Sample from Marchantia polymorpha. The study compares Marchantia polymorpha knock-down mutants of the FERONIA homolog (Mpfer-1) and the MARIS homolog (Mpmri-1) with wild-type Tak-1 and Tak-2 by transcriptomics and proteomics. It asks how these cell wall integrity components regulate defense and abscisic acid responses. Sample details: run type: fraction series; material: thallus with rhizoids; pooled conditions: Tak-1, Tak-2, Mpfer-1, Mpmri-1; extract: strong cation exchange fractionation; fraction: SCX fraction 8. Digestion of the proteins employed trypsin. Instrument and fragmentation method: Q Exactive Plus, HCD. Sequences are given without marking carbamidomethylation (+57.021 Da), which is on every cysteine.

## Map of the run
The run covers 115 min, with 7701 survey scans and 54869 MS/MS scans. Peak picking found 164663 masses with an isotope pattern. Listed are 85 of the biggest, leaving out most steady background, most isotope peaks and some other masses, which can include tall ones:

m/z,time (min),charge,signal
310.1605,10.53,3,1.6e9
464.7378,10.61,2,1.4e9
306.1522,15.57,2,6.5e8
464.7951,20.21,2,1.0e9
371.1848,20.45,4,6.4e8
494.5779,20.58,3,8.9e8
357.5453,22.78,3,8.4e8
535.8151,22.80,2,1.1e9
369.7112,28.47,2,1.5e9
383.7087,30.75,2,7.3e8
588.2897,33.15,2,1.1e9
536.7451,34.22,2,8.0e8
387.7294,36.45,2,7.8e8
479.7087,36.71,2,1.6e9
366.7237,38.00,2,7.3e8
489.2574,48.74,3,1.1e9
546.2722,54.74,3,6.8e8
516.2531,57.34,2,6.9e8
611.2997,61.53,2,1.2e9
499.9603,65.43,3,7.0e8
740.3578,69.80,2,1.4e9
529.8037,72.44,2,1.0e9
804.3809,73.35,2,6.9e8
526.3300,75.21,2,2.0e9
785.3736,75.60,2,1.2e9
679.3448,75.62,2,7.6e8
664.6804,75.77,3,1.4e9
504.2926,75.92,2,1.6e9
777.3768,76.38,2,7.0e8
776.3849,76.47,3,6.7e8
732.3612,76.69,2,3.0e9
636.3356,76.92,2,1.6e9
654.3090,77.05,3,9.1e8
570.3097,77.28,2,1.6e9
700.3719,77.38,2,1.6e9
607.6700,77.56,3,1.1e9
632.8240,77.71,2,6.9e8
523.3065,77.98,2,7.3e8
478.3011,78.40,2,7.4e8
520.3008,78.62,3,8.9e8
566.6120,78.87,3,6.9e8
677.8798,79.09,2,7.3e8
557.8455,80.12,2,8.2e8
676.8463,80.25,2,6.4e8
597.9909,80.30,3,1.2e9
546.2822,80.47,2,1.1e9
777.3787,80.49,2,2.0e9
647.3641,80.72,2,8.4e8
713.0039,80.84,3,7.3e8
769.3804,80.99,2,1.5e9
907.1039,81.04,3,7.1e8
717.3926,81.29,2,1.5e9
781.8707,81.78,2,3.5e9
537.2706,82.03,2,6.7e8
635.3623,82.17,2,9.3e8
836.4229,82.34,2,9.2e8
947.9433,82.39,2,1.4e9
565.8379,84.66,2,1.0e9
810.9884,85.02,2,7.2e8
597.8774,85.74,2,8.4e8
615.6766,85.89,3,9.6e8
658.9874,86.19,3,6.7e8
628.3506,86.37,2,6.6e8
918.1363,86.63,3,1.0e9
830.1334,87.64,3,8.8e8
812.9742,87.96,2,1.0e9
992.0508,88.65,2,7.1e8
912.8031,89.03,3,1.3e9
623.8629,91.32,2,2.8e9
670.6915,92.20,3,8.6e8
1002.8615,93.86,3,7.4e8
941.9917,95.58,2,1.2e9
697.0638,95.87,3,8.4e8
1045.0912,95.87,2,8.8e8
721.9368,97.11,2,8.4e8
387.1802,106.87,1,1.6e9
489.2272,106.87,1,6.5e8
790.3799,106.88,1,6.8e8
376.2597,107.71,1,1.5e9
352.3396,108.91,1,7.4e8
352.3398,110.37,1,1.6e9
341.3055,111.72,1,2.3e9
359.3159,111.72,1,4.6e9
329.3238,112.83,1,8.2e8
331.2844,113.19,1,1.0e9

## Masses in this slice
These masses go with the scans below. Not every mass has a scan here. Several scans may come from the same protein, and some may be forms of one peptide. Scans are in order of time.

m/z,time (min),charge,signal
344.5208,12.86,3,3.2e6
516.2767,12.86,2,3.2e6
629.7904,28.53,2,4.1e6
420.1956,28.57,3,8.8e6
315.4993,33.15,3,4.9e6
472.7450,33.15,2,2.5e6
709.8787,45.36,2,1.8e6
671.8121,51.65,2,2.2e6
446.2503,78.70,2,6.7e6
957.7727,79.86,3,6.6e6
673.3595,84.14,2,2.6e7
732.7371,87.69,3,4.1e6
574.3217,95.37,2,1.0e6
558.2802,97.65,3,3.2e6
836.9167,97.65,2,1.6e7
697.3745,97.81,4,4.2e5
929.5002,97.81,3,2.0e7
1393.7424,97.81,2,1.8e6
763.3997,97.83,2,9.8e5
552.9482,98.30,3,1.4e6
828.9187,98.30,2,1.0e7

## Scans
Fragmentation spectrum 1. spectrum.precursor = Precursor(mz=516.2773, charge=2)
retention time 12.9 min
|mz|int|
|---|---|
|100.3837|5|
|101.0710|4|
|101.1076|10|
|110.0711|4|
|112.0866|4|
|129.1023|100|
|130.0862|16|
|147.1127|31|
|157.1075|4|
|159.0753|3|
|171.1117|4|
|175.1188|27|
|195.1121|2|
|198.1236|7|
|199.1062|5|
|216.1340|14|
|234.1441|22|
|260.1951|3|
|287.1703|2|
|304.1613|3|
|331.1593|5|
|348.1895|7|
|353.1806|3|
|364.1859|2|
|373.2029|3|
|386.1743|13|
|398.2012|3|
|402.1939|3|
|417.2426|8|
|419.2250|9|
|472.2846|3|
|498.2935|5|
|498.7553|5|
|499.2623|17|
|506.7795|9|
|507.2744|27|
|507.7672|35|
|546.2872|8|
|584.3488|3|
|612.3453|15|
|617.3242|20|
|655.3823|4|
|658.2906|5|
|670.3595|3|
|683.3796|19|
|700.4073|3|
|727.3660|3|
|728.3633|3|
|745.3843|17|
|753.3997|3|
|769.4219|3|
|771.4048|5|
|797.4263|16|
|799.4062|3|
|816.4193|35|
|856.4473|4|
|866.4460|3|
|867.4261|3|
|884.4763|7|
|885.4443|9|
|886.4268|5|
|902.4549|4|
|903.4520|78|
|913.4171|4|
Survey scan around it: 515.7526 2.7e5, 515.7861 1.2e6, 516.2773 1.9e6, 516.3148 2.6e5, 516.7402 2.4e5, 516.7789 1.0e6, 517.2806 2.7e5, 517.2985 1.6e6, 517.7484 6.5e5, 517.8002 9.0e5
Putative peptide: KSAQAELER [high]
Protein: PH domain-containing protein (Mp_3g16960, A0AAF6B1M9)
Annotation: 903.4520 y8 | 507.7672 parent-NH3++ | 816.4193 y7 | 507.2744 parent-H2O++ | 175.1188 y1 | 617.3242 y5 | 745.3843 y6 | 216.1340 b2 | 101.1076 a1 | 885.4443 y8-H2O | 546.2872 y4 | 417.2426 y3 | 198.1236 b2-H2O | 199.1062 b2-NH3 | 886.4268 y8-NH3 | 112.0866 imm R-NH3 | 101.0710 imm Q | 157.1075 y1-H2O | 728.3633 y6-NH3 | 727.3660 y6-H2O | 398.2012 b4-NH3 | 159.0753 SA internal | 304.1613 y2 | 287.1703 b3 | 364.1859 y6-H2O++

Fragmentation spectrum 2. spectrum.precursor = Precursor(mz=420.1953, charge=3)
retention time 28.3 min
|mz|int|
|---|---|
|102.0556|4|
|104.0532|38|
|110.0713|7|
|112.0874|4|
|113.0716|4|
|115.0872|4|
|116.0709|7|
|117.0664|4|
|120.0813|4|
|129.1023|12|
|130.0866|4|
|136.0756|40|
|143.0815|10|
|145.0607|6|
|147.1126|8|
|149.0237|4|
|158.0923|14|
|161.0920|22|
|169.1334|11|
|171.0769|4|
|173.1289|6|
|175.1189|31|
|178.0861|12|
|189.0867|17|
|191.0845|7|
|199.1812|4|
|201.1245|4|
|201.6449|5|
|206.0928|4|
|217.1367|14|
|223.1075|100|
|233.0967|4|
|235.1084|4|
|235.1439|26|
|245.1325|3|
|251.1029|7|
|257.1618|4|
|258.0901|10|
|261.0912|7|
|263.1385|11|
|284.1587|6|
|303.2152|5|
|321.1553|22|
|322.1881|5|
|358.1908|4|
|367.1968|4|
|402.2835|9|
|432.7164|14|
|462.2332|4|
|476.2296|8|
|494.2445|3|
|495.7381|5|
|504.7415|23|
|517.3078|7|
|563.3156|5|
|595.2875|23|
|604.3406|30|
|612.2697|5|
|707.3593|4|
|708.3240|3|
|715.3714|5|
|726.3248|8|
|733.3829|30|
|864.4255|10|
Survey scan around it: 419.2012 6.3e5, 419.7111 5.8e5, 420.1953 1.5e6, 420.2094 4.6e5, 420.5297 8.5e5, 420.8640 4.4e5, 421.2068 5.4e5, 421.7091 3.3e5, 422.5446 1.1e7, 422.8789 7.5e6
Putative peptide: SYGSMESDVKR [high]
Protein: PPIase cyclophilin-type domain-containing protein (AXG93_2884s1190, A0A176WNB5)
Annotation: 223.1075 a2 | 136.0756 imm Y | 104.0532 imm M | 175.1189 y1 | 733.3829 y6 | 604.3406 y5 | 504.7415 y9++ | 432.7164 y7++ | 158.0923 y1-NH3 | 864.4255 y7 | 402.2835 y3 | 476.2296 y8++ | 261.0912 ME internal | 517.3078 y4 | 251.1029 b2 | 145.0607 GS internal | 495.7381 y9-H2O++ | 201.6449 y3++ | 715.3714 y6-H2O | 303.2152 y2 | 233.0967 ME-CO internal | 102.0556 imm E | 112.0874 imm R-NH3 | 117.0664 GS-CO internal | 358.1908 y6-H2O++ | 367.1968 y6++

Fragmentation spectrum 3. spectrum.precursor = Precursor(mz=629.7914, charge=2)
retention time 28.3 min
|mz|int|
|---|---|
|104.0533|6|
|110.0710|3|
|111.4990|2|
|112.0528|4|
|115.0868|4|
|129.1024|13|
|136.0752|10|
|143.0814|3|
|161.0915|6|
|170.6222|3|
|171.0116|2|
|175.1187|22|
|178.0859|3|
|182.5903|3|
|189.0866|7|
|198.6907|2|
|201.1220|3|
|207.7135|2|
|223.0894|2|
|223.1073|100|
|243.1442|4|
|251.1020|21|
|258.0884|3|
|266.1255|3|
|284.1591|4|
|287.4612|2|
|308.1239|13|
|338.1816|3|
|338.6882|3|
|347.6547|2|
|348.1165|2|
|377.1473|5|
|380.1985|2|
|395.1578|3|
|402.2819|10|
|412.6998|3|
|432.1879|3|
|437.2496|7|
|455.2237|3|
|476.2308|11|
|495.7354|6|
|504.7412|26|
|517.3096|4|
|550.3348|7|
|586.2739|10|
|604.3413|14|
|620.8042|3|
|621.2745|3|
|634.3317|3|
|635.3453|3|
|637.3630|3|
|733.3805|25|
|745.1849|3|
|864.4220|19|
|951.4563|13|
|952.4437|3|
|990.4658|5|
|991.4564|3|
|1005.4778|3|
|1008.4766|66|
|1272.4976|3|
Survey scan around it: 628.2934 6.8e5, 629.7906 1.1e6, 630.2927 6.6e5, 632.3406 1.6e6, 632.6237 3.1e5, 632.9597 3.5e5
The same neutral mass as scan 2, at another charge and at about the same time. The peaks in common include that scan's y1, y3, y4, y5, y6, y7, y8++ and y9++.
Putative peptide: SYGSMESDVKR [high]
Protein: PPIase cyclophilin-type domain-containing protein (AXG93_2884s1190, A0A176WNB5)
Annotation: 223.1073 a2 | 1008.4766 y9 | 504.7412 y9++ | 733.3805 y6 | 175.1187 y1 | 251.1020 b2 | 864.4220 y7 | 604.3413 y5 | 308.1239 b3 | 951.4563 y8 | 476.2308 y8++ | 586.2739 y10++ | 136.0752 imm Y | 402.2819 y3 | 104.0533 imm M | 495.7354 y9-H2O++ | 377.1473 b4-H2O | 990.4658 y9-H2O | 517.3096 y4 | 991.4564 y9-NH3 | 621.2745 parent-NH3++ | 395.1578 b4

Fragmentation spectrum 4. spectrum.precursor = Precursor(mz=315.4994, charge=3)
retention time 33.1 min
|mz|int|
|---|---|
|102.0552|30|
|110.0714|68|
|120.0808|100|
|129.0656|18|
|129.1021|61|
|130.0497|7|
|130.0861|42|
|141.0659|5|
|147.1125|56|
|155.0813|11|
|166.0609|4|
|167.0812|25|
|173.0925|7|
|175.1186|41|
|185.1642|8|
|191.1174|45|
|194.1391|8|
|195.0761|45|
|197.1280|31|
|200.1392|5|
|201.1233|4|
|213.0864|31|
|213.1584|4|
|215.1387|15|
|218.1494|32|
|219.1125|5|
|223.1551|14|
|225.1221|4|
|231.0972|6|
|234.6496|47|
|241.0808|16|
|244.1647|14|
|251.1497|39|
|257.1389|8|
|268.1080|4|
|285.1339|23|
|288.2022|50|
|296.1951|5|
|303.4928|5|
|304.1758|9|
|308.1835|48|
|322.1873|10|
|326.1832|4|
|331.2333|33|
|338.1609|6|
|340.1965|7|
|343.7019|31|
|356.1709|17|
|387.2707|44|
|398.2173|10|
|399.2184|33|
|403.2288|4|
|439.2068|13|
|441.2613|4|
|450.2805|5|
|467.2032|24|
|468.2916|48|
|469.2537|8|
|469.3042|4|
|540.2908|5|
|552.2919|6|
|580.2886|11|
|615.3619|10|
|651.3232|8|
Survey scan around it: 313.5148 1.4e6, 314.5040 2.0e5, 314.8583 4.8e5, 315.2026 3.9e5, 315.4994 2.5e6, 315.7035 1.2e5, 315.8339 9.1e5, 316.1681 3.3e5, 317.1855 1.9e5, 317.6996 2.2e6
Putative peptide: EEAFHLAK [high]
Protein: PH domain-containing protein (Mp_3g16960, A0AAF6B1M9)
Annotation: 120.0808 imm F | 110.0714 imm H | 129.1021 y1-H2O | 147.1125 y1 | 308.1835 y5++ | 468.2916 y4 | 234.6496 y4++ | 191.1174 AF-CO internal | 130.0861 y1-NH3 | 251.1497 HL internal | 331.2333 y3 | 399.2184 y7-H2O++ | 218.1494 y2 | 343.7019 y6++ | 102.0552 a1 | 285.1339 FH internal | 356.1709 AFH internal | 241.0808 b2-H2O | 223.1551 HL-CO internal | 322.1873 HLA internal | 398.2173 FHL internal | 615.3619 y5 | 469.2537 AFHL internal | 257.1389 FH-CO internal | 231.0972 a2 | 200.1392 y2-H2O | 219.1125 AF internal | 450.2805 y4-H2O | 201.1233 y2-NH3

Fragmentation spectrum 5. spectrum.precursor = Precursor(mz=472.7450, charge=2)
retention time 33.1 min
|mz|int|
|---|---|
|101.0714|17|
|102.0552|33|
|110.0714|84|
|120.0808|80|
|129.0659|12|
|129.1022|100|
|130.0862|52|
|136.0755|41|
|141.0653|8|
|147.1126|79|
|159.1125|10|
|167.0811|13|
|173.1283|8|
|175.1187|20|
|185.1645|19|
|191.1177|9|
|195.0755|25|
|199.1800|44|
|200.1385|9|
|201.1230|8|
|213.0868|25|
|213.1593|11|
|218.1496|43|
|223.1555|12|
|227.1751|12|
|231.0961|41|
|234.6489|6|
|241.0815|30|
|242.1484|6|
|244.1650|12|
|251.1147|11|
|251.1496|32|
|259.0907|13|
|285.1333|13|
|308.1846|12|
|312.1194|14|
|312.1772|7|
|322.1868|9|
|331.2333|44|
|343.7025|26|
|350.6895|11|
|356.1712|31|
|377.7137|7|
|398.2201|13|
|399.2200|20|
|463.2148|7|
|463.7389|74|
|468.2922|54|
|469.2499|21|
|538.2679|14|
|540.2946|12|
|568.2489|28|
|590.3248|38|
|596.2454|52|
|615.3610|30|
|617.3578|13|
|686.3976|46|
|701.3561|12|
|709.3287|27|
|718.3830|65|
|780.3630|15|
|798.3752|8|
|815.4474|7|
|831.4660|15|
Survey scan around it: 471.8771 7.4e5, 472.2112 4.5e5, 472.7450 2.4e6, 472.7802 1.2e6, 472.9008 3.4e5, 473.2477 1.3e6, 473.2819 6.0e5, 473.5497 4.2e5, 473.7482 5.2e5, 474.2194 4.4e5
The same neutral mass as scan 4, in a different charge state and at about the same time. Recurring here: that scan's y1, y2, y3, y4, y4++, y5, y5++ and y6++.
Putative peptide: EEAFHLAK [high]
Protein: PH domain-containing protein (Mp_3g16960, A0AAF6B1M9)
Annotation: 129.1022 y1-H2O | 110.0714 imm H | 120.0808 imm F | 147.1126 y1 | 463.7389 parent-H2O++ | 468.2922 y4 | 130.0862 y1-NH3 | 596.2454 b5-H2O | 686.3976 y6 | 331.2333 y3 | 218.1496 y2 | 231.0961 a2 | 102.0552 a1 | 251.1496 HL internal | 356.1712 AFH internal | 241.0815 b2-H2O | 615.3610 y5 | 709.3287 b6-H2O | 343.7025 y6++ | 399.2200 y7-H2O++ | 780.3630 b7-H2O | 312.1194 b3-H2O | 259.0907 b2 | 285.1333 FH internal | 398.2201 FHL internal | 223.1555 HL-CO internal | 308.1846 y5++ | 322.1868 HLA internal | 200.1385 y2-H2O | 201.1230 y2-NH3 | 798.3752 b7 | 815.4474 y7 | 234.6489 y4++

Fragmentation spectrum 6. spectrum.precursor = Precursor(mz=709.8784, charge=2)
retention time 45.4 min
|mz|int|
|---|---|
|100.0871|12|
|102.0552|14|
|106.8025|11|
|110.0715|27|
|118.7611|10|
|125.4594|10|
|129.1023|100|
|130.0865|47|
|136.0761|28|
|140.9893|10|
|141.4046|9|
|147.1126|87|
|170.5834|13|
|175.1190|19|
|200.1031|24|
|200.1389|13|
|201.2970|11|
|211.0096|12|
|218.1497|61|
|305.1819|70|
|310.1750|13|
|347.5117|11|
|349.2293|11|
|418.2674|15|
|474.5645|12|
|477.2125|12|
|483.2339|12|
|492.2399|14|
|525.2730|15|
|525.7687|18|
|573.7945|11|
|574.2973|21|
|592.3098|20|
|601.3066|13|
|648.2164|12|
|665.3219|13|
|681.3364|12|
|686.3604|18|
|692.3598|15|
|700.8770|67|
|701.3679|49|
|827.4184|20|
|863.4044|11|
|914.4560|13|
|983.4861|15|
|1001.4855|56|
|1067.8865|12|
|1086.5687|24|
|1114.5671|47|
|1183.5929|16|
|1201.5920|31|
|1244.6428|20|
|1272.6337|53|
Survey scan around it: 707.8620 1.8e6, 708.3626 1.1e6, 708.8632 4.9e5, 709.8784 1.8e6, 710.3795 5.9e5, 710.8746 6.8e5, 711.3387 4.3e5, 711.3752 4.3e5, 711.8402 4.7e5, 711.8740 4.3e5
Putative peptide: LAIRDEESSLSAK [high]
Protein: Uncharacterized protein (MARPO_2755s0001, A0A2R6VXN4)
Annotation: 129.1023 y1-H2O | 147.1126 y1 | 305.1819 y3 | 700.8770 parent-H2O++ | 218.1497 y2 | 1001.4855 b9 | 1272.6337 b12 | 701.3679 parent-NH3++ | 1114.5671 b10 | 130.0865 y1-NH3 | 1201.5920 b11 | 1244.6428 a12 | 827.4184 b7 | 592.3098 b11-H2O++ | 1183.5929 b11-H2O | 983.4861 b9-H2O | 418.2674 y4 | 102.0552 imm E | 492.2399 b9-H2O++ | 914.4560 b8 | 200.1389 y2-H2O | 601.3066 b11++ | 483.2339 y9++

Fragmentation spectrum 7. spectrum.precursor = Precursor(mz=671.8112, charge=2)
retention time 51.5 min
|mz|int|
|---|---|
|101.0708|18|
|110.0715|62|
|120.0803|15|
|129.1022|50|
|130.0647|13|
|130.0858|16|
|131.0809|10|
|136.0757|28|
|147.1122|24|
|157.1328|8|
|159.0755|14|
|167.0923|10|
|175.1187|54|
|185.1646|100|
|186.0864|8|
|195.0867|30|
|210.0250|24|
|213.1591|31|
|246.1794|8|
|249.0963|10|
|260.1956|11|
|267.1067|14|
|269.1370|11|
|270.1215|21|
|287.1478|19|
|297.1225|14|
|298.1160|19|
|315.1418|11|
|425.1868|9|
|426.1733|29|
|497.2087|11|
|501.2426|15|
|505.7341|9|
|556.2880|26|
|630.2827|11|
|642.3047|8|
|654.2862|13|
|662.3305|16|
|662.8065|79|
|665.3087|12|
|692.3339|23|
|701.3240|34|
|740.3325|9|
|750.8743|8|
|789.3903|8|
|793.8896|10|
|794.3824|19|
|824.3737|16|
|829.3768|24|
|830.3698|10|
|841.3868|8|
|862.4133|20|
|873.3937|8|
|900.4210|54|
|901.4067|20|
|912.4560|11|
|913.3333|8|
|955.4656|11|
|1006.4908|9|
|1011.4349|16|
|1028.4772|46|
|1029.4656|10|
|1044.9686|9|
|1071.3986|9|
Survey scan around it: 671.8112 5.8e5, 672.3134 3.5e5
Putative peptide: QWQAQAEYYR [high]
Protein: PH domain-containing protein (Mp_3g16960, A0AAF6B1M9)
Annotation: 662.8065 parent-H2O++ | 900.4210 y7 | 175.1187 y1 | 1028.4772 y8 | 701.3240 y5 | 426.1733 b3-NH3 | 136.0757 imm Y | 829.3768 y6 | 298.1160 b2-NH3 | 287.1478 a2 | 101.0708 a1 | 1011.4349 y8-NH3 | 824.3737 b7-H2O | 501.2426 y3 | 630.2827 y4 | 497.2087 b4-NH3 | 315.1418 b2 | 425.1868 b3-H2O | 505.7341 y8-H2O++ | 642.3047 b5

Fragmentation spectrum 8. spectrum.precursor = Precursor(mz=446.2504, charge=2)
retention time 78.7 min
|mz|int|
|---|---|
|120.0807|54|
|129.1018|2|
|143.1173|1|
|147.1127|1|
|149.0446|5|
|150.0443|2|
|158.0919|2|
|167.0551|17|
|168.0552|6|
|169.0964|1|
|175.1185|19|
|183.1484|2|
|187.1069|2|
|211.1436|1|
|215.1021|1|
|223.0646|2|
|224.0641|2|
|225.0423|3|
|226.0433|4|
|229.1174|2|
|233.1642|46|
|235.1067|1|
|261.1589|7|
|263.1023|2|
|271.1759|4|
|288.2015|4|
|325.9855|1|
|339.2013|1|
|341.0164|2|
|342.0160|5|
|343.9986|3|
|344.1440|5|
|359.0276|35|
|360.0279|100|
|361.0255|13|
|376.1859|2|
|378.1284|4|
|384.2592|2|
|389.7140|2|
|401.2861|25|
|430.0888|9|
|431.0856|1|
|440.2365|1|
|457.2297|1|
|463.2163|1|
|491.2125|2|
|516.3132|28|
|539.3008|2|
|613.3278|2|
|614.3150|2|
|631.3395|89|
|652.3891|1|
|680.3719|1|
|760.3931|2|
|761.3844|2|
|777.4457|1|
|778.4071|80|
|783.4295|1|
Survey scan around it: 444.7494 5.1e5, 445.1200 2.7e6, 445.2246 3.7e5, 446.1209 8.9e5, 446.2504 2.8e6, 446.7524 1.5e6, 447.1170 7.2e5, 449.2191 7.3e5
Putative peptide: IFDDLLR [high]
Protein: Uncharacterized protein (MARPO_2755s0001, A0A2R6VXN4)
Annotation: 631.3395 y5 | 778.4071 y6 | 120.0807 imm F | 233.1642 a2 | 516.3132 y4 | 401.2861 y3 | 175.1185 y1 | 261.1589 b2 | 344.1440 DDL internal | 271.1759 y2-NH3 | 288.2015 y2 | 378.1284 FDD internal | 263.1023 FD internal | 158.0919 y1-NH3 | 760.3931 y6-H2O | 761.3844 y6-NH3 | 384.2592 y3-NH3 | 614.3150 y5-NH3 | 376.1859 b3 | 229.1174 DL internal | 613.3278 y5-H2O | 491.2125 b4 | 235.1067 FD-CO internal | 463.2163 a4 | 457.2297 DDLL internal

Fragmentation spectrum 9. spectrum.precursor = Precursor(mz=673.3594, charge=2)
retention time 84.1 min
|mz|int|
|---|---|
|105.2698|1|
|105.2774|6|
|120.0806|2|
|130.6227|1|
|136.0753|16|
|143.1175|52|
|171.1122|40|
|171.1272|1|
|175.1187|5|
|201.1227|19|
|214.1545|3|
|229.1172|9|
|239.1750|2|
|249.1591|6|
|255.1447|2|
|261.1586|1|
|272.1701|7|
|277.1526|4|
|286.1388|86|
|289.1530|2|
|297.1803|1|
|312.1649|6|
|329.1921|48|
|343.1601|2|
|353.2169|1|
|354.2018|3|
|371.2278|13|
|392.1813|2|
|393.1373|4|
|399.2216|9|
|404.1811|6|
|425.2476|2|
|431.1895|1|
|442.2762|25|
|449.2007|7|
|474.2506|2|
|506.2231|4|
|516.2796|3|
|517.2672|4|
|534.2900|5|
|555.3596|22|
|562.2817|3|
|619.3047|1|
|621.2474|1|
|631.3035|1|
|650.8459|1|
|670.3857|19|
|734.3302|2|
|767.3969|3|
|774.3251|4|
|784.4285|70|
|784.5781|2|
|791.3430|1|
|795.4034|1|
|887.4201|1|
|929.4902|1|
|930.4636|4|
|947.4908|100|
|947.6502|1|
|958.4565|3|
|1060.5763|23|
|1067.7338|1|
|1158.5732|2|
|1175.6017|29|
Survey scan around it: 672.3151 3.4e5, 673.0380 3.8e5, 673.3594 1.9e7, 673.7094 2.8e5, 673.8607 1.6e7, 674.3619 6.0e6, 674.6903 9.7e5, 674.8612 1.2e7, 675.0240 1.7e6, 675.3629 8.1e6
Putative peptide: GLDLYNDIIGPR [high]
Protein: PPIase cyclophilin-type domain-containing protein (AXG93_2884s1190, A0A176WNB5)
Annotation: 947.4908 y8 | 286.1388 b3 | 784.4285 y7 | 143.1175 a2 | 329.1921 y3 | 171.1122 b2 | 1175.6017 y10 | 442.2762 y4 | 1060.5763 y9 | 555.3596 y5 | 670.3857 y6 | 201.1227 LD-CO internal | 136.0753 imm Y | 371.2278 a4 | 229.1172 LD internal | 399.2216 b4 | 272.1701 y2 | 249.1591 LY-CO internal | 312.1649 y3-NH3 | 175.1187 y1 | 534.2900 a5 | 506.2231 DLYN internal | 393.1373 YND internal | 277.1526 LY internal | 930.4636 y8-NH3 | 774.3251 b7-NH3 | 767.3969 y7-NH3 | 562.2817 b5 | 255.1447 y2-NH3 | 343.1601 NDI internal | 425.2476 y4-NH3 | 1158.5732 y10-NH3 | 474.2506 y8++ | 392.1813 DLY internal

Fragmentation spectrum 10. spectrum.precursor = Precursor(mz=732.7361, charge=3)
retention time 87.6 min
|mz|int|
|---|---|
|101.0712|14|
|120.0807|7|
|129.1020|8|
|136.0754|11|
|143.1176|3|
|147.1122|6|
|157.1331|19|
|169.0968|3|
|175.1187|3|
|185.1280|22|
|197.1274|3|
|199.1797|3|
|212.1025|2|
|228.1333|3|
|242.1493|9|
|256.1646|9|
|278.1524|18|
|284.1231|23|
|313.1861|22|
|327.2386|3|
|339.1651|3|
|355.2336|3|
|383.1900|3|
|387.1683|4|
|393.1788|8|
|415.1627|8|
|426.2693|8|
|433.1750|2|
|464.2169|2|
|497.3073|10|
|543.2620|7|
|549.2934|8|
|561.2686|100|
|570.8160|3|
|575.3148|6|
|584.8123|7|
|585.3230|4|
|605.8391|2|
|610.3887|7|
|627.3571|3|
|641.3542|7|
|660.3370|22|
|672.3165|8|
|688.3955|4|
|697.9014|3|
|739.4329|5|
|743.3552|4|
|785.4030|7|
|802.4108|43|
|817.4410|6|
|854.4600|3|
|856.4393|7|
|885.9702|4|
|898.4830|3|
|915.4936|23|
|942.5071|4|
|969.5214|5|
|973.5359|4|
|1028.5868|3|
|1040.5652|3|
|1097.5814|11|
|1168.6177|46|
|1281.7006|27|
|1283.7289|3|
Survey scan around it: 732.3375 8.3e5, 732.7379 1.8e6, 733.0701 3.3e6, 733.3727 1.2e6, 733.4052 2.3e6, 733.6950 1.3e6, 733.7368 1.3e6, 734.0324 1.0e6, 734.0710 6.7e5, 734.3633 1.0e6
Putative peptide: ALQLALEDKDAILAAVPADMK [high]
Protein: PPIase cyclophilin-type domain-containing protein (AXG93_2884s1190, A0A176WNB5)
Annotation: 561.2686 y5 | 1168.6177 b11 | 802.4108 y8 | 1281.7006 b12 | 915.4936 y9 | 284.1231 PAD internal | 660.3370 y6 | 185.1280 b2 | 313.1861 b3 | 157.1331 a2 | 278.1524 y2 | 101.0712 imm Q | 1097.5814 b10 | 497.3073 b5 | 256.1646 LAA internal | 242.1493 LQ internal | 426.2693 b4 | 549.2934 b10++ | 129.1020 y1-H2O | 393.1788 y3 | 415.1627 PADM internal | 584.8123 b11++ | 610.3887 b6 | 543.2620 y5-H2O | 641.3542 b12++ | 147.1122 y1 | 739.4329 b7 | 885.9702 y17++ | 942.5071 y18++ | 355.2336 LQL internal | 1028.5868 y10 | 854.4600 b8 | 197.1274 VP internal | 697.9014 b13++ | 383.1900 VPAD internal | 169.0968 PA internal | 464.2169 y4

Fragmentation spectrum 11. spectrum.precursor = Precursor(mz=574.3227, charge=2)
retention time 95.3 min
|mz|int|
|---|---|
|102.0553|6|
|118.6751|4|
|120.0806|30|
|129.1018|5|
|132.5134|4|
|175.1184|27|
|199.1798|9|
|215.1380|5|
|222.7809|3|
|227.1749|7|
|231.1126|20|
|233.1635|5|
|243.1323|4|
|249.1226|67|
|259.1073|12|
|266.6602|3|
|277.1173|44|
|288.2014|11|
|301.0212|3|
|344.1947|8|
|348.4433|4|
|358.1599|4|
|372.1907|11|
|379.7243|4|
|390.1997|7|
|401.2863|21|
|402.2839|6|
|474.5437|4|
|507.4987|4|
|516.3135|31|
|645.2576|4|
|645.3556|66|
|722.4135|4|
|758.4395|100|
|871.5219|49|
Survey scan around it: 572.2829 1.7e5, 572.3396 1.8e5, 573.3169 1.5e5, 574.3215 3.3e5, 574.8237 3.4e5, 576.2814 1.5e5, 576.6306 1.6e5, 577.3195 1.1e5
Putative peptide: EFILEDLLR [high]
Protein: Rab-GAP TBC domain-containing protein (AXG93_3468s1100, A0A176WGV8)
Annotation: 758.4395 y6 | 249.1226 a2 | 645.3556 y5 | 871.5219 y7 | 277.1173 b2 | 516.3135 y4 | 120.0806 imm F | 175.1184 y1 | 401.2863 y3 | 259.1073 b2-H2O | 372.1907 b3-H2O | 288.2014 y2 | 199.1798 IL-CO internal | 390.1997 b3 | 227.1749 IL internal | 102.0553 a1 | 215.1380 LE-CO internal | 243.1323 LE internal | 379.7243 y6++ | 358.1599 LED internal

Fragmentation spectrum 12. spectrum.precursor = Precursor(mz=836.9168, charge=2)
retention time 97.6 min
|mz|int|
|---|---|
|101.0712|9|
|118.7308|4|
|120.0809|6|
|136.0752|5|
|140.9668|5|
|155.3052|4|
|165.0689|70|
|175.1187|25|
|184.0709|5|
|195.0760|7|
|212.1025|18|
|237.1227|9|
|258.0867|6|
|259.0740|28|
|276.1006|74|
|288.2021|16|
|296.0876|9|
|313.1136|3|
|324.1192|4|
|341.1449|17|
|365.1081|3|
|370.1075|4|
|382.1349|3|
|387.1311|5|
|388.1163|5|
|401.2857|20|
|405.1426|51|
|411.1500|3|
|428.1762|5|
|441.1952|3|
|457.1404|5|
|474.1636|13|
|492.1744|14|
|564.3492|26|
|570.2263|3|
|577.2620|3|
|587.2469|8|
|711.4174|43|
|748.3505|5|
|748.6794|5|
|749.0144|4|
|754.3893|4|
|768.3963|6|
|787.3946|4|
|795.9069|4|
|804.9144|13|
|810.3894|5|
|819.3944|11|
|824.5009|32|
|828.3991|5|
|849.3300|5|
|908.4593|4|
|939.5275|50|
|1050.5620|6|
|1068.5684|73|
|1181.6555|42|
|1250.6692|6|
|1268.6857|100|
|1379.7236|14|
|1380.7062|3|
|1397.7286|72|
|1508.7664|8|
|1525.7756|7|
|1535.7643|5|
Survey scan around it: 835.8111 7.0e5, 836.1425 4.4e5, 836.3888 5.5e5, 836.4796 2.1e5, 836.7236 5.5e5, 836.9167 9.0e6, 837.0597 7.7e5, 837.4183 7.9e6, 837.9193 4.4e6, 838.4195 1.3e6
Putative peptide: M(ox)QESLEDIFYLLR [high]
Protein: PPIase cyclophilin-type domain-containing protein (AXG93_2884s1190, A0A176WNB5)
Annotation: 1268.6857 y10 | 276.1006 b2 | 1068.5684 y8 | 1397.7286 y11 | 405.1426 b3 | 939.5275 y7 | 711.4174 y5 | 1181.6555 y9 | 824.5009 y6 | 259.0740 b2-NH3 | 564.3492 y4 | 175.1187 y1 | 401.2857 y3 | 212.1025 b2-CH4SO | 341.1449 b3-CH4SO | 288.2021 y2 | 1379.7236 y11-H2O | 492.1744 b4 | 474.1636 b4-H2O | 804.9144 parent-CH4SO++ | 101.0712 imm Q | 587.2469 b5-H2O | 1508.7664 y12-NH3 | 1525.7756 y12 | 120.0809 imm F | 258.0867 b2-H2O | 1050.5620 y8-H2O | 1250.6692 y10-H2O | 849.3300 b7 | 387.1311 b3-H2O | 136.0752 imm Y | 428.1762 b4-CH4SO | 388.1163 b3-NH3 | 828.3991 parent-NH3++ | 754.3893 y12-H2O++ | 1380.7062 y11-NH3

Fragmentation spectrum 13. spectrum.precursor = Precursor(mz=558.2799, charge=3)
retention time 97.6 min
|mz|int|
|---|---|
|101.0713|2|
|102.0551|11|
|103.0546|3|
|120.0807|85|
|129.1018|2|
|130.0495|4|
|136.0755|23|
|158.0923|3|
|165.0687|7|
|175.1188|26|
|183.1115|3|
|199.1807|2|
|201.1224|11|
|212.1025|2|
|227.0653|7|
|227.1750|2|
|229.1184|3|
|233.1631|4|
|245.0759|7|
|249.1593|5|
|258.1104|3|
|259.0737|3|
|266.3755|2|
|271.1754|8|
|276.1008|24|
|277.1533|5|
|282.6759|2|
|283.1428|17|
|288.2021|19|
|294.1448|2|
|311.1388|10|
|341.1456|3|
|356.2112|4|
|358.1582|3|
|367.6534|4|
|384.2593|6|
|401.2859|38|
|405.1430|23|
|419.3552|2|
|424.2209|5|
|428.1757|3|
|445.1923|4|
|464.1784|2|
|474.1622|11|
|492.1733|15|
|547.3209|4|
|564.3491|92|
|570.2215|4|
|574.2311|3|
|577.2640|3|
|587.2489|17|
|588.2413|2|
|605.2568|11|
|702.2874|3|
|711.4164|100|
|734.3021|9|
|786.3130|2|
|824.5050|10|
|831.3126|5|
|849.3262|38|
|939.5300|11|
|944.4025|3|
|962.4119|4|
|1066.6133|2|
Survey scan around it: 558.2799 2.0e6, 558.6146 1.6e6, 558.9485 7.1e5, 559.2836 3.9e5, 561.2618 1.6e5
The same neutral mass as scan 12, at another charge and at about the same time. The peaks in common include scan 12's b7, y1, y2, y3, y4, y5, y6 and y7.
Putative peptide: M(ox)QESLEDIFYLLR [high]
Protein: PPIase cyclophilin-type domain-containing protein (AXG93_2884s1190, A0A176WNB5)
Annotation: 711.4164 y5 | 564.3491 y4 | 120.0807 imm F | 401.2859 y3 | 849.3262 b7 | 175.1188 y1 | 276.1008 b2 | 405.1430 b3 | 136.0755 imm Y | 288.2021 y2 | 283.1428 FY-CO internal | 587.2489 b5-H2O | 492.1733 b4 | 474.1622 b4-H2O | 102.0551 imm E | 201.1224 SL internal | 605.2568 b5 | 939.5300 y7 | 311.1388 FY internal | 824.5050 y6 | 734.3021 b6 | 271.1754 y2-NH3 | 227.0653 ED-H2O internal | 245.0759 ED internal | 384.2593 y3-NH3 | 249.1593 YL-CO internal | 277.1533 YL internal | 424.2209 IFY internal | 831.3126 b7-H2O | 356.2112 y5++ | 547.3209 y4-NH3 | 962.4119 b8 | 445.1923 SLED internal | 358.1582 LED internal | 259.0737 b2-NH3 | 577.2640 a5 | 158.0923 y1-NH3 | 341.1456 b3-CH4SO | 428.1757 b4-CH4SO | 183.1115 SL-H2O internal | 229.1184 DI internal | 944.4025 b8-H2O | 212.1025 b2-CH4SO | 101.0713 imm Q | 464.1784 a4 | 199.1807 LL-CO internal | 227.1750 LL internal | 282.6759 y4++

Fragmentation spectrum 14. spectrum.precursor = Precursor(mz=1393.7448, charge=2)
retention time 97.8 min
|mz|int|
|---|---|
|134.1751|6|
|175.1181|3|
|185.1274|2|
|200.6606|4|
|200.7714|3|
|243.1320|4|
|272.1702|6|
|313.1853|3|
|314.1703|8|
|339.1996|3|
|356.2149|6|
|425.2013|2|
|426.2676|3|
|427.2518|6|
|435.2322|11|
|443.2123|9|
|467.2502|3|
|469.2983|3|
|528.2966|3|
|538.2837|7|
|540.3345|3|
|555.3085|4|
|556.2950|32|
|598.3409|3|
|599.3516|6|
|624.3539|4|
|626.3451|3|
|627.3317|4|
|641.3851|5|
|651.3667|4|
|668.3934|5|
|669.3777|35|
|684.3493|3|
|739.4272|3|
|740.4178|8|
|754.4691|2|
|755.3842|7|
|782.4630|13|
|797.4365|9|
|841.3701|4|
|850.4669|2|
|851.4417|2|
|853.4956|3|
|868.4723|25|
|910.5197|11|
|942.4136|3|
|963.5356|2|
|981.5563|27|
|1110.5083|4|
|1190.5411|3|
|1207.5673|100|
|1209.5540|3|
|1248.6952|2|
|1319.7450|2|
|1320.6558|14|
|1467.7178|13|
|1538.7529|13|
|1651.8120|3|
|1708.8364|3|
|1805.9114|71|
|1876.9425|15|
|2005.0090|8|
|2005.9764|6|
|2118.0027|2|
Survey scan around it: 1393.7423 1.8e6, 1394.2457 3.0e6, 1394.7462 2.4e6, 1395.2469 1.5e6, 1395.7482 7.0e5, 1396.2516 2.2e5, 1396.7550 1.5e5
Putative peptide: IAELEIIQAPGLAFLPPATYQDYPR [high]
Protein: PPIase cyclophilin-type domain-containing protein (AXG93_2884s1190, A0A176WNB5)
Annotation: 1207.5673 y10 | 1805.9114 y16 | 669.3777 b6 | 556.2950 b5 | 981.5563 b9 | 1876.9425 y17 | 1320.6558 y11 | 1467.7178 y12 | 782.4630 b7 | 1538.7529 y13 | 435.2322 y3 | 910.5197 b8 | 443.2123 AELE internal | 2005.0090 y18 | 314.1703 b3 | 538.2837 b5-H2O | 356.2149 LEI internal | 599.3516 PGLAFL internal | 272.1702 y2 | 427.2518 b4 | 641.3851 a6 | 841.3701 y6 | 243.1320 EL internal | 1110.5083 y9 | 651.3667 b6-H2O | 1190.5411 y10-NH3 | 426.2676 IIQA internal | 528.2966 a5 | 469.2983 LEII internal | 175.1181 y1 | 339.1996 APGL internal | 313.1853 IQA internal | 185.1274 b2 | 963.5356 b9-H2O | 754.4691 a7 | 1319.7450 b13

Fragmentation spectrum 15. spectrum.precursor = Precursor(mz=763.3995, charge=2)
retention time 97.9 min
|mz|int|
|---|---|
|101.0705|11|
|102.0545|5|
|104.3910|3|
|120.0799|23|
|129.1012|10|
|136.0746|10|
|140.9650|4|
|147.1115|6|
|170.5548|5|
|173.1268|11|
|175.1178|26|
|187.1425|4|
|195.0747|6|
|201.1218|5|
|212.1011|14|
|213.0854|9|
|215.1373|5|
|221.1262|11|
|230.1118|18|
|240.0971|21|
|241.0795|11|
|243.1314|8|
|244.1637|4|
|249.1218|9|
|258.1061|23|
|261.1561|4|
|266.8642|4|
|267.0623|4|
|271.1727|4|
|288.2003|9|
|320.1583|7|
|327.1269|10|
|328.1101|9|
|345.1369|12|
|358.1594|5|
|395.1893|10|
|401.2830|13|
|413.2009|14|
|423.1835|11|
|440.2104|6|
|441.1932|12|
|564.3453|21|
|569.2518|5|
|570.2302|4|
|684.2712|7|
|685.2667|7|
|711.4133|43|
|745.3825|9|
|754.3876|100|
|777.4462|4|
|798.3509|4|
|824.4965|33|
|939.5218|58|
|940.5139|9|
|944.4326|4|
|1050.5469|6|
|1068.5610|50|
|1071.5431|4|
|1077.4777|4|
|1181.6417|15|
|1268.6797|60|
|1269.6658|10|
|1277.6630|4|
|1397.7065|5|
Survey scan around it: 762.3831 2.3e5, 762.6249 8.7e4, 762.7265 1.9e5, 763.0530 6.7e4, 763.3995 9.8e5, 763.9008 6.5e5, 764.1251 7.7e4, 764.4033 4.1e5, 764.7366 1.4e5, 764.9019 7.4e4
Relative to scan 13, this peptide measures about 147.03 Da lighter. Shared peaks include that scan's y1, y2, y3, y4, y5, y6 and y7. Moved by the same mass: scan 13's b3 to 258.1061 (b2 here), b4 to 345.1369 (b3 here).
Putative peptide: QESLEDIFYLLR [high]
Protein: PPIase cyclophilin-type domain-containing protein (AXG93_2884s1190, A0A176WNB5)
Annotation: 754.3876 parent-H2O++ | 1268.6797 y10 | 939.5218 y7 | 1068.5610 y8 | 711.4133 y5 | 824.4965 y6 | 175.1178 y1 | 258.1061 b2 | 120.0799 imm F | 564.3453 y4 | 240.0971 b2-H2O | 230.1118 a2 | 1181.6417 y9 | 401.2830 y3 | 441.1932 b4-NH3 | 345.1369 b3 | 173.1268 SL-CO internal | 241.0795 b2-NH3 | 101.0705 a1 | 136.0746 imm Y | 327.1269 b3-H2O | 288.2003 y2 | 328.1101 b3-NH3 | 243.1314 LE internal | 685.2667 b6-NH3 | 684.2712 b6-H2O | 1050.5469 y8-H2O | 440.2104 b4-H2O | 102.0545 imm E | 201.1218 SL internal | 569.2518 b5-H2O | 1397.7065 y11 | 215.1373 LE-CO internal | 358.1594 LED internal | 570.2302 b5-NH3 | 944.4326 b8-H2O | 798.3509 b7-NH3 | 261.1561 IF internal | 271.1727 y2-NH3

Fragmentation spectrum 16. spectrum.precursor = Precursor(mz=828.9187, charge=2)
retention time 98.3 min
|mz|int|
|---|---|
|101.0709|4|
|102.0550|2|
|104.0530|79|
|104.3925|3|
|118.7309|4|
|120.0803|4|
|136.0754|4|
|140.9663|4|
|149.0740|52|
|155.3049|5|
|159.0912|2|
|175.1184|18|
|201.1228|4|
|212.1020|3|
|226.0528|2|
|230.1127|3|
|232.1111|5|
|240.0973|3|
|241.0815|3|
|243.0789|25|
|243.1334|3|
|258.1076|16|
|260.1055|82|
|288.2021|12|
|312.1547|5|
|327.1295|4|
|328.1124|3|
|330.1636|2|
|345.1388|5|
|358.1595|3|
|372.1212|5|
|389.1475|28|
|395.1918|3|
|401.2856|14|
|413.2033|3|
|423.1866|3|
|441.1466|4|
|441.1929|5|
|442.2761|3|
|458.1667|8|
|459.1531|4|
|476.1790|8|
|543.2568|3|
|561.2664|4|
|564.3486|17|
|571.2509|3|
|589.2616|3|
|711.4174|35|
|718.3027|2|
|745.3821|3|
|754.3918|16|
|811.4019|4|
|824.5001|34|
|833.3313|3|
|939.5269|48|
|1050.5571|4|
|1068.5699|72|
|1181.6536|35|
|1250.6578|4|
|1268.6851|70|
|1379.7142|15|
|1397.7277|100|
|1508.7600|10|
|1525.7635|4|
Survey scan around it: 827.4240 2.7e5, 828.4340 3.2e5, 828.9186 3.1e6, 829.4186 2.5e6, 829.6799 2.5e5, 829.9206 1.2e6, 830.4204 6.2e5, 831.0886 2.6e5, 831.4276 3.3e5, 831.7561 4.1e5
Compared with scan 13, the neutral mass is about 16.00 Da lighter. Shared peaks include scan 13's y1, y2, y3, y4, y5, y6 and y7. Moved by the same mass: that scan's b2 to 260.1055, b3 to 389.1475, b4 to 476.1790, b5 to 589.2616, b6 to 718.3027.
Putative peptide: MQESLEDIFYLLR [high]
Protein: PPIase cyclophilin-type domain-containing protein (AXG93_2884s1190, A0A176WNB5)
Annotation: 1397.7277 y11 | 260.1055 b2 | 104.0530 imm M | 1068.5699 y8 | 1268.6851 y10 | 939.5269 y7 | 1181.6536 y9 | 711.4174 y5 | 824.5001 y6 | 389.1475 b3 | 243.0789 b2-NH3 | 175.1184 y1 | 564.3486 y4 | 754.3918 y12-H2O++ | 258.1076 QE internal | 1379.7142 y11-H2O | 401.2856 y3 | 288.2021 y2 | 1508.7600 y12-NH3 | 476.1790 b4 | 458.1667 b4-H2O | 312.1547 ESL-H2O internal | 345.1388 QES internal | 232.1111 a2 | 372.1212 b3-NH3 | 327.1295 QES-H2O internal | 1050.5571 y8-H2O | 136.0754 imm Y | 120.0803 imm F | 101.0709 imm Q | 561.2664 a5 | 459.1531 b4-NH3 | 201.1228 SL internal | 240.0973 QE-H2O internal | 571.2509 b5-H2O | 230.1127 QE-CO internal | 589.2616 b5 | 243.1334 LE internal | 358.1595 LED internal | 833.3313 b7 | 330.1636 ESL internal | 102.0550 imm E | 718.3027 b6

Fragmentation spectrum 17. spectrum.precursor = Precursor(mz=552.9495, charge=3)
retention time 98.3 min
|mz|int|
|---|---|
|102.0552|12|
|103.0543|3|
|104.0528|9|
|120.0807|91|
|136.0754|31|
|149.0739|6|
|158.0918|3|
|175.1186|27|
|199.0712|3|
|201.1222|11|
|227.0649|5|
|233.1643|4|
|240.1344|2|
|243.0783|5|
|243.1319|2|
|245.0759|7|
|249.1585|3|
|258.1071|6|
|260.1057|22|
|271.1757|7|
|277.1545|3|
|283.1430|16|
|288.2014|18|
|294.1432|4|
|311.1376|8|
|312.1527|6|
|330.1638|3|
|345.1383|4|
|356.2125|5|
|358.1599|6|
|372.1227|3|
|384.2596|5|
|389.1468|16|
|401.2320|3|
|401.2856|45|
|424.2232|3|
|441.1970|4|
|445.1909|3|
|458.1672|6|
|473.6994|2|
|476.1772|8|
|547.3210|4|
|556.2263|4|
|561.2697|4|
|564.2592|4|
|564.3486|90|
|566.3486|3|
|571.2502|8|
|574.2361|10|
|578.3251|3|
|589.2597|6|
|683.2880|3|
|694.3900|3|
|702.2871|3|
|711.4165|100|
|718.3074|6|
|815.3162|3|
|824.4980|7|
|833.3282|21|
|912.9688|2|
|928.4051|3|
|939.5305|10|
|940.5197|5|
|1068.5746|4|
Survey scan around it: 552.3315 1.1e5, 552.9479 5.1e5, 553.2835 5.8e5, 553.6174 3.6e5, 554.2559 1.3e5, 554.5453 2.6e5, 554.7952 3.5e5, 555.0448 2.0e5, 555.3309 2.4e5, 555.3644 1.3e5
Same neutral mass as scan 16, at another charge and at about the same time. The peaks in common include that scan's y1, y2, y3, y4, y5, y6, y7 and y8.
Putative peptide: MQESLEDIFYLLR [high]
Protein: PPIase cyclophilin-type domain-containing protein (AXG93_2884s1190, A0A176WNB5)
Annotation: 711.4165 y5 | 120.0807 imm F | 564.3486 y4 | 401.2856 y3 | 136.0754 imm Y | 175.1186 y1 | 260.1057 b2 | 833.3282 b7 | 288.2014 y2 | 283.1430 FY-CO internal | 389.1468 b3 | 102.0552 imm E | 201.1222 SL internal | 939.5305 y7 | 104.0528 imm M | 476.1772 b4 | 311.1376 FY internal | 571.2502 b5-H2O | 245.0759 ED internal | 271.1757 y2-NH3 | 824.4980 y6 | 258.1071 QE internal | 718.3074 b6 | 458.1672 b4-H2O | 589.2597 b5 | 358.1599 LED internal | 312.1527 ESL-H2O internal | 384.2596 y3-NH3 | 227.0649 ED-H2O internal | 243.0783 b2-NH3 | 356.2125 y5++ | 547.3210 y4-NH3 | 345.1383 QES internal | 561.2697 a5 | 1068.5746 y8 | 928.4051 b8-H2O | 277.1545 YL internal | 158.0918 y1-NH3 | 330.1638 ESL internal | 694.3900 y5-NH3 | 249.1585 YL-CO internal | 445.1909 SLED internal | 372.1227 b3-NH3 | 815.3162 b7-H2O | 424.2232 IFY internal | 243.1319 LE internal

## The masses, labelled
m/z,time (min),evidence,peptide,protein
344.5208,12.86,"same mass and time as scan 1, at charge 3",KSAQAELER,PH domain-containing protein (A0AAF6B1M9)
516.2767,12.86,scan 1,KSAQAELER,PH domain-containing protein (A0AAF6B1M9)
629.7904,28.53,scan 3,SYGSMESDVKR,PPIase cyclophilin-type domain-containing protein (A0A176WNB5)
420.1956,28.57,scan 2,SYGSMESDVKR,PPIase cyclophilin-type domain-containing protein (A0A176WNB5)
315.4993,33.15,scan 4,EEAFHLAK,PH domain-containing protein (A0AAF6B1M9)
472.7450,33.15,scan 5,EEAFHLAK,PH domain-containing protein (A0AAF6B1M9)
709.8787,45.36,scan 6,LAIRDEESSLSAK,Uncharacterized protein (A0A2R6VXN4)
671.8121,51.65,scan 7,QWQAQAEYYR,PH domain-containing protein (A0AAF6B1M9)
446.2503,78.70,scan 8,IFDDLLR,Uncharacterized protein (A0A2R6VXN4)
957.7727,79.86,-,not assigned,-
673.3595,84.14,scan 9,GLDLYNDIIGPR,PPIase cyclophilin-type domain-containing protein (A0A176WNB5)
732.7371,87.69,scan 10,ALQLALEDKDAILAAVPADMK,PPIase cyclophilin-type domain-containing protein (A0A176WNB5)
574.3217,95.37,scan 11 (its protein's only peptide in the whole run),EFILEDLLR,Rab-GAP TBC domain-containing protein (A0A176WGV8) (rests on one peptide)
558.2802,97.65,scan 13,M(ox)QESLEDIFYLLR,PPIase cyclophilin-type domain-containing protein (A0A176WNB5)
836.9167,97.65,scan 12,M(ox)QESLEDIFYLLR,PPIase cyclophilin-type domain-containing protein (A0A176WNB5)
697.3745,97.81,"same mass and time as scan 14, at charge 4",IAELEIIQAPGLAFLPPATYQDYPR,PPIase cyclophilin-type domain-containing protein (A0A176WNB5)
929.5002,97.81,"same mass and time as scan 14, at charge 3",IAELEIIQAPGLAFLPPATYQDYPR,PPIase cyclophilin-type domain-containing protein (A0A176WNB5)
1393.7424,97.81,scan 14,IAELEIIQAPGLAFLPPATYQDYPR,PPIase cyclophilin-type domain-containing protein (A0A176WNB5)
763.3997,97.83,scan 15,QESLEDIFYLLR,PPIase cyclophilin-type domain-containing protein (A0A176WNB5)
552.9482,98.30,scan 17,MQESLEDIFYLLR,PPIase cyclophilin-type domain-containing protein (A0A176WNB5)
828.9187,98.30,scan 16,MQESLEDIFYLLR,PPIase cyclophilin-type domain-containing protein (A0A176WNB5)

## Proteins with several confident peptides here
- Scans 1, 4, 5 and 7: 3 peptides of PH domain-containing protein (Mp_3g16960, A0AAF6B1M9). These scans cover residues 263-271 and 362-379 of its 571 residues.
- Scans 2, 3, 9, 10, 12, 13, 14, 15, 16 and 17: 6 peptides of PPIase cyclophilin-type domain-containing protein (AXG93_2884s1190, A0A176WNB5). These scans cover residues 159-171, 177-208, 211-222 and 250-274 of its 473 residues.
- Scans 6 and 8: 2 peptides of Uncharacterized protein (MARPO_2755s0001, A0A2R6VXN4). These scans cover residues 36-48 and 100-106 of its 511 residues.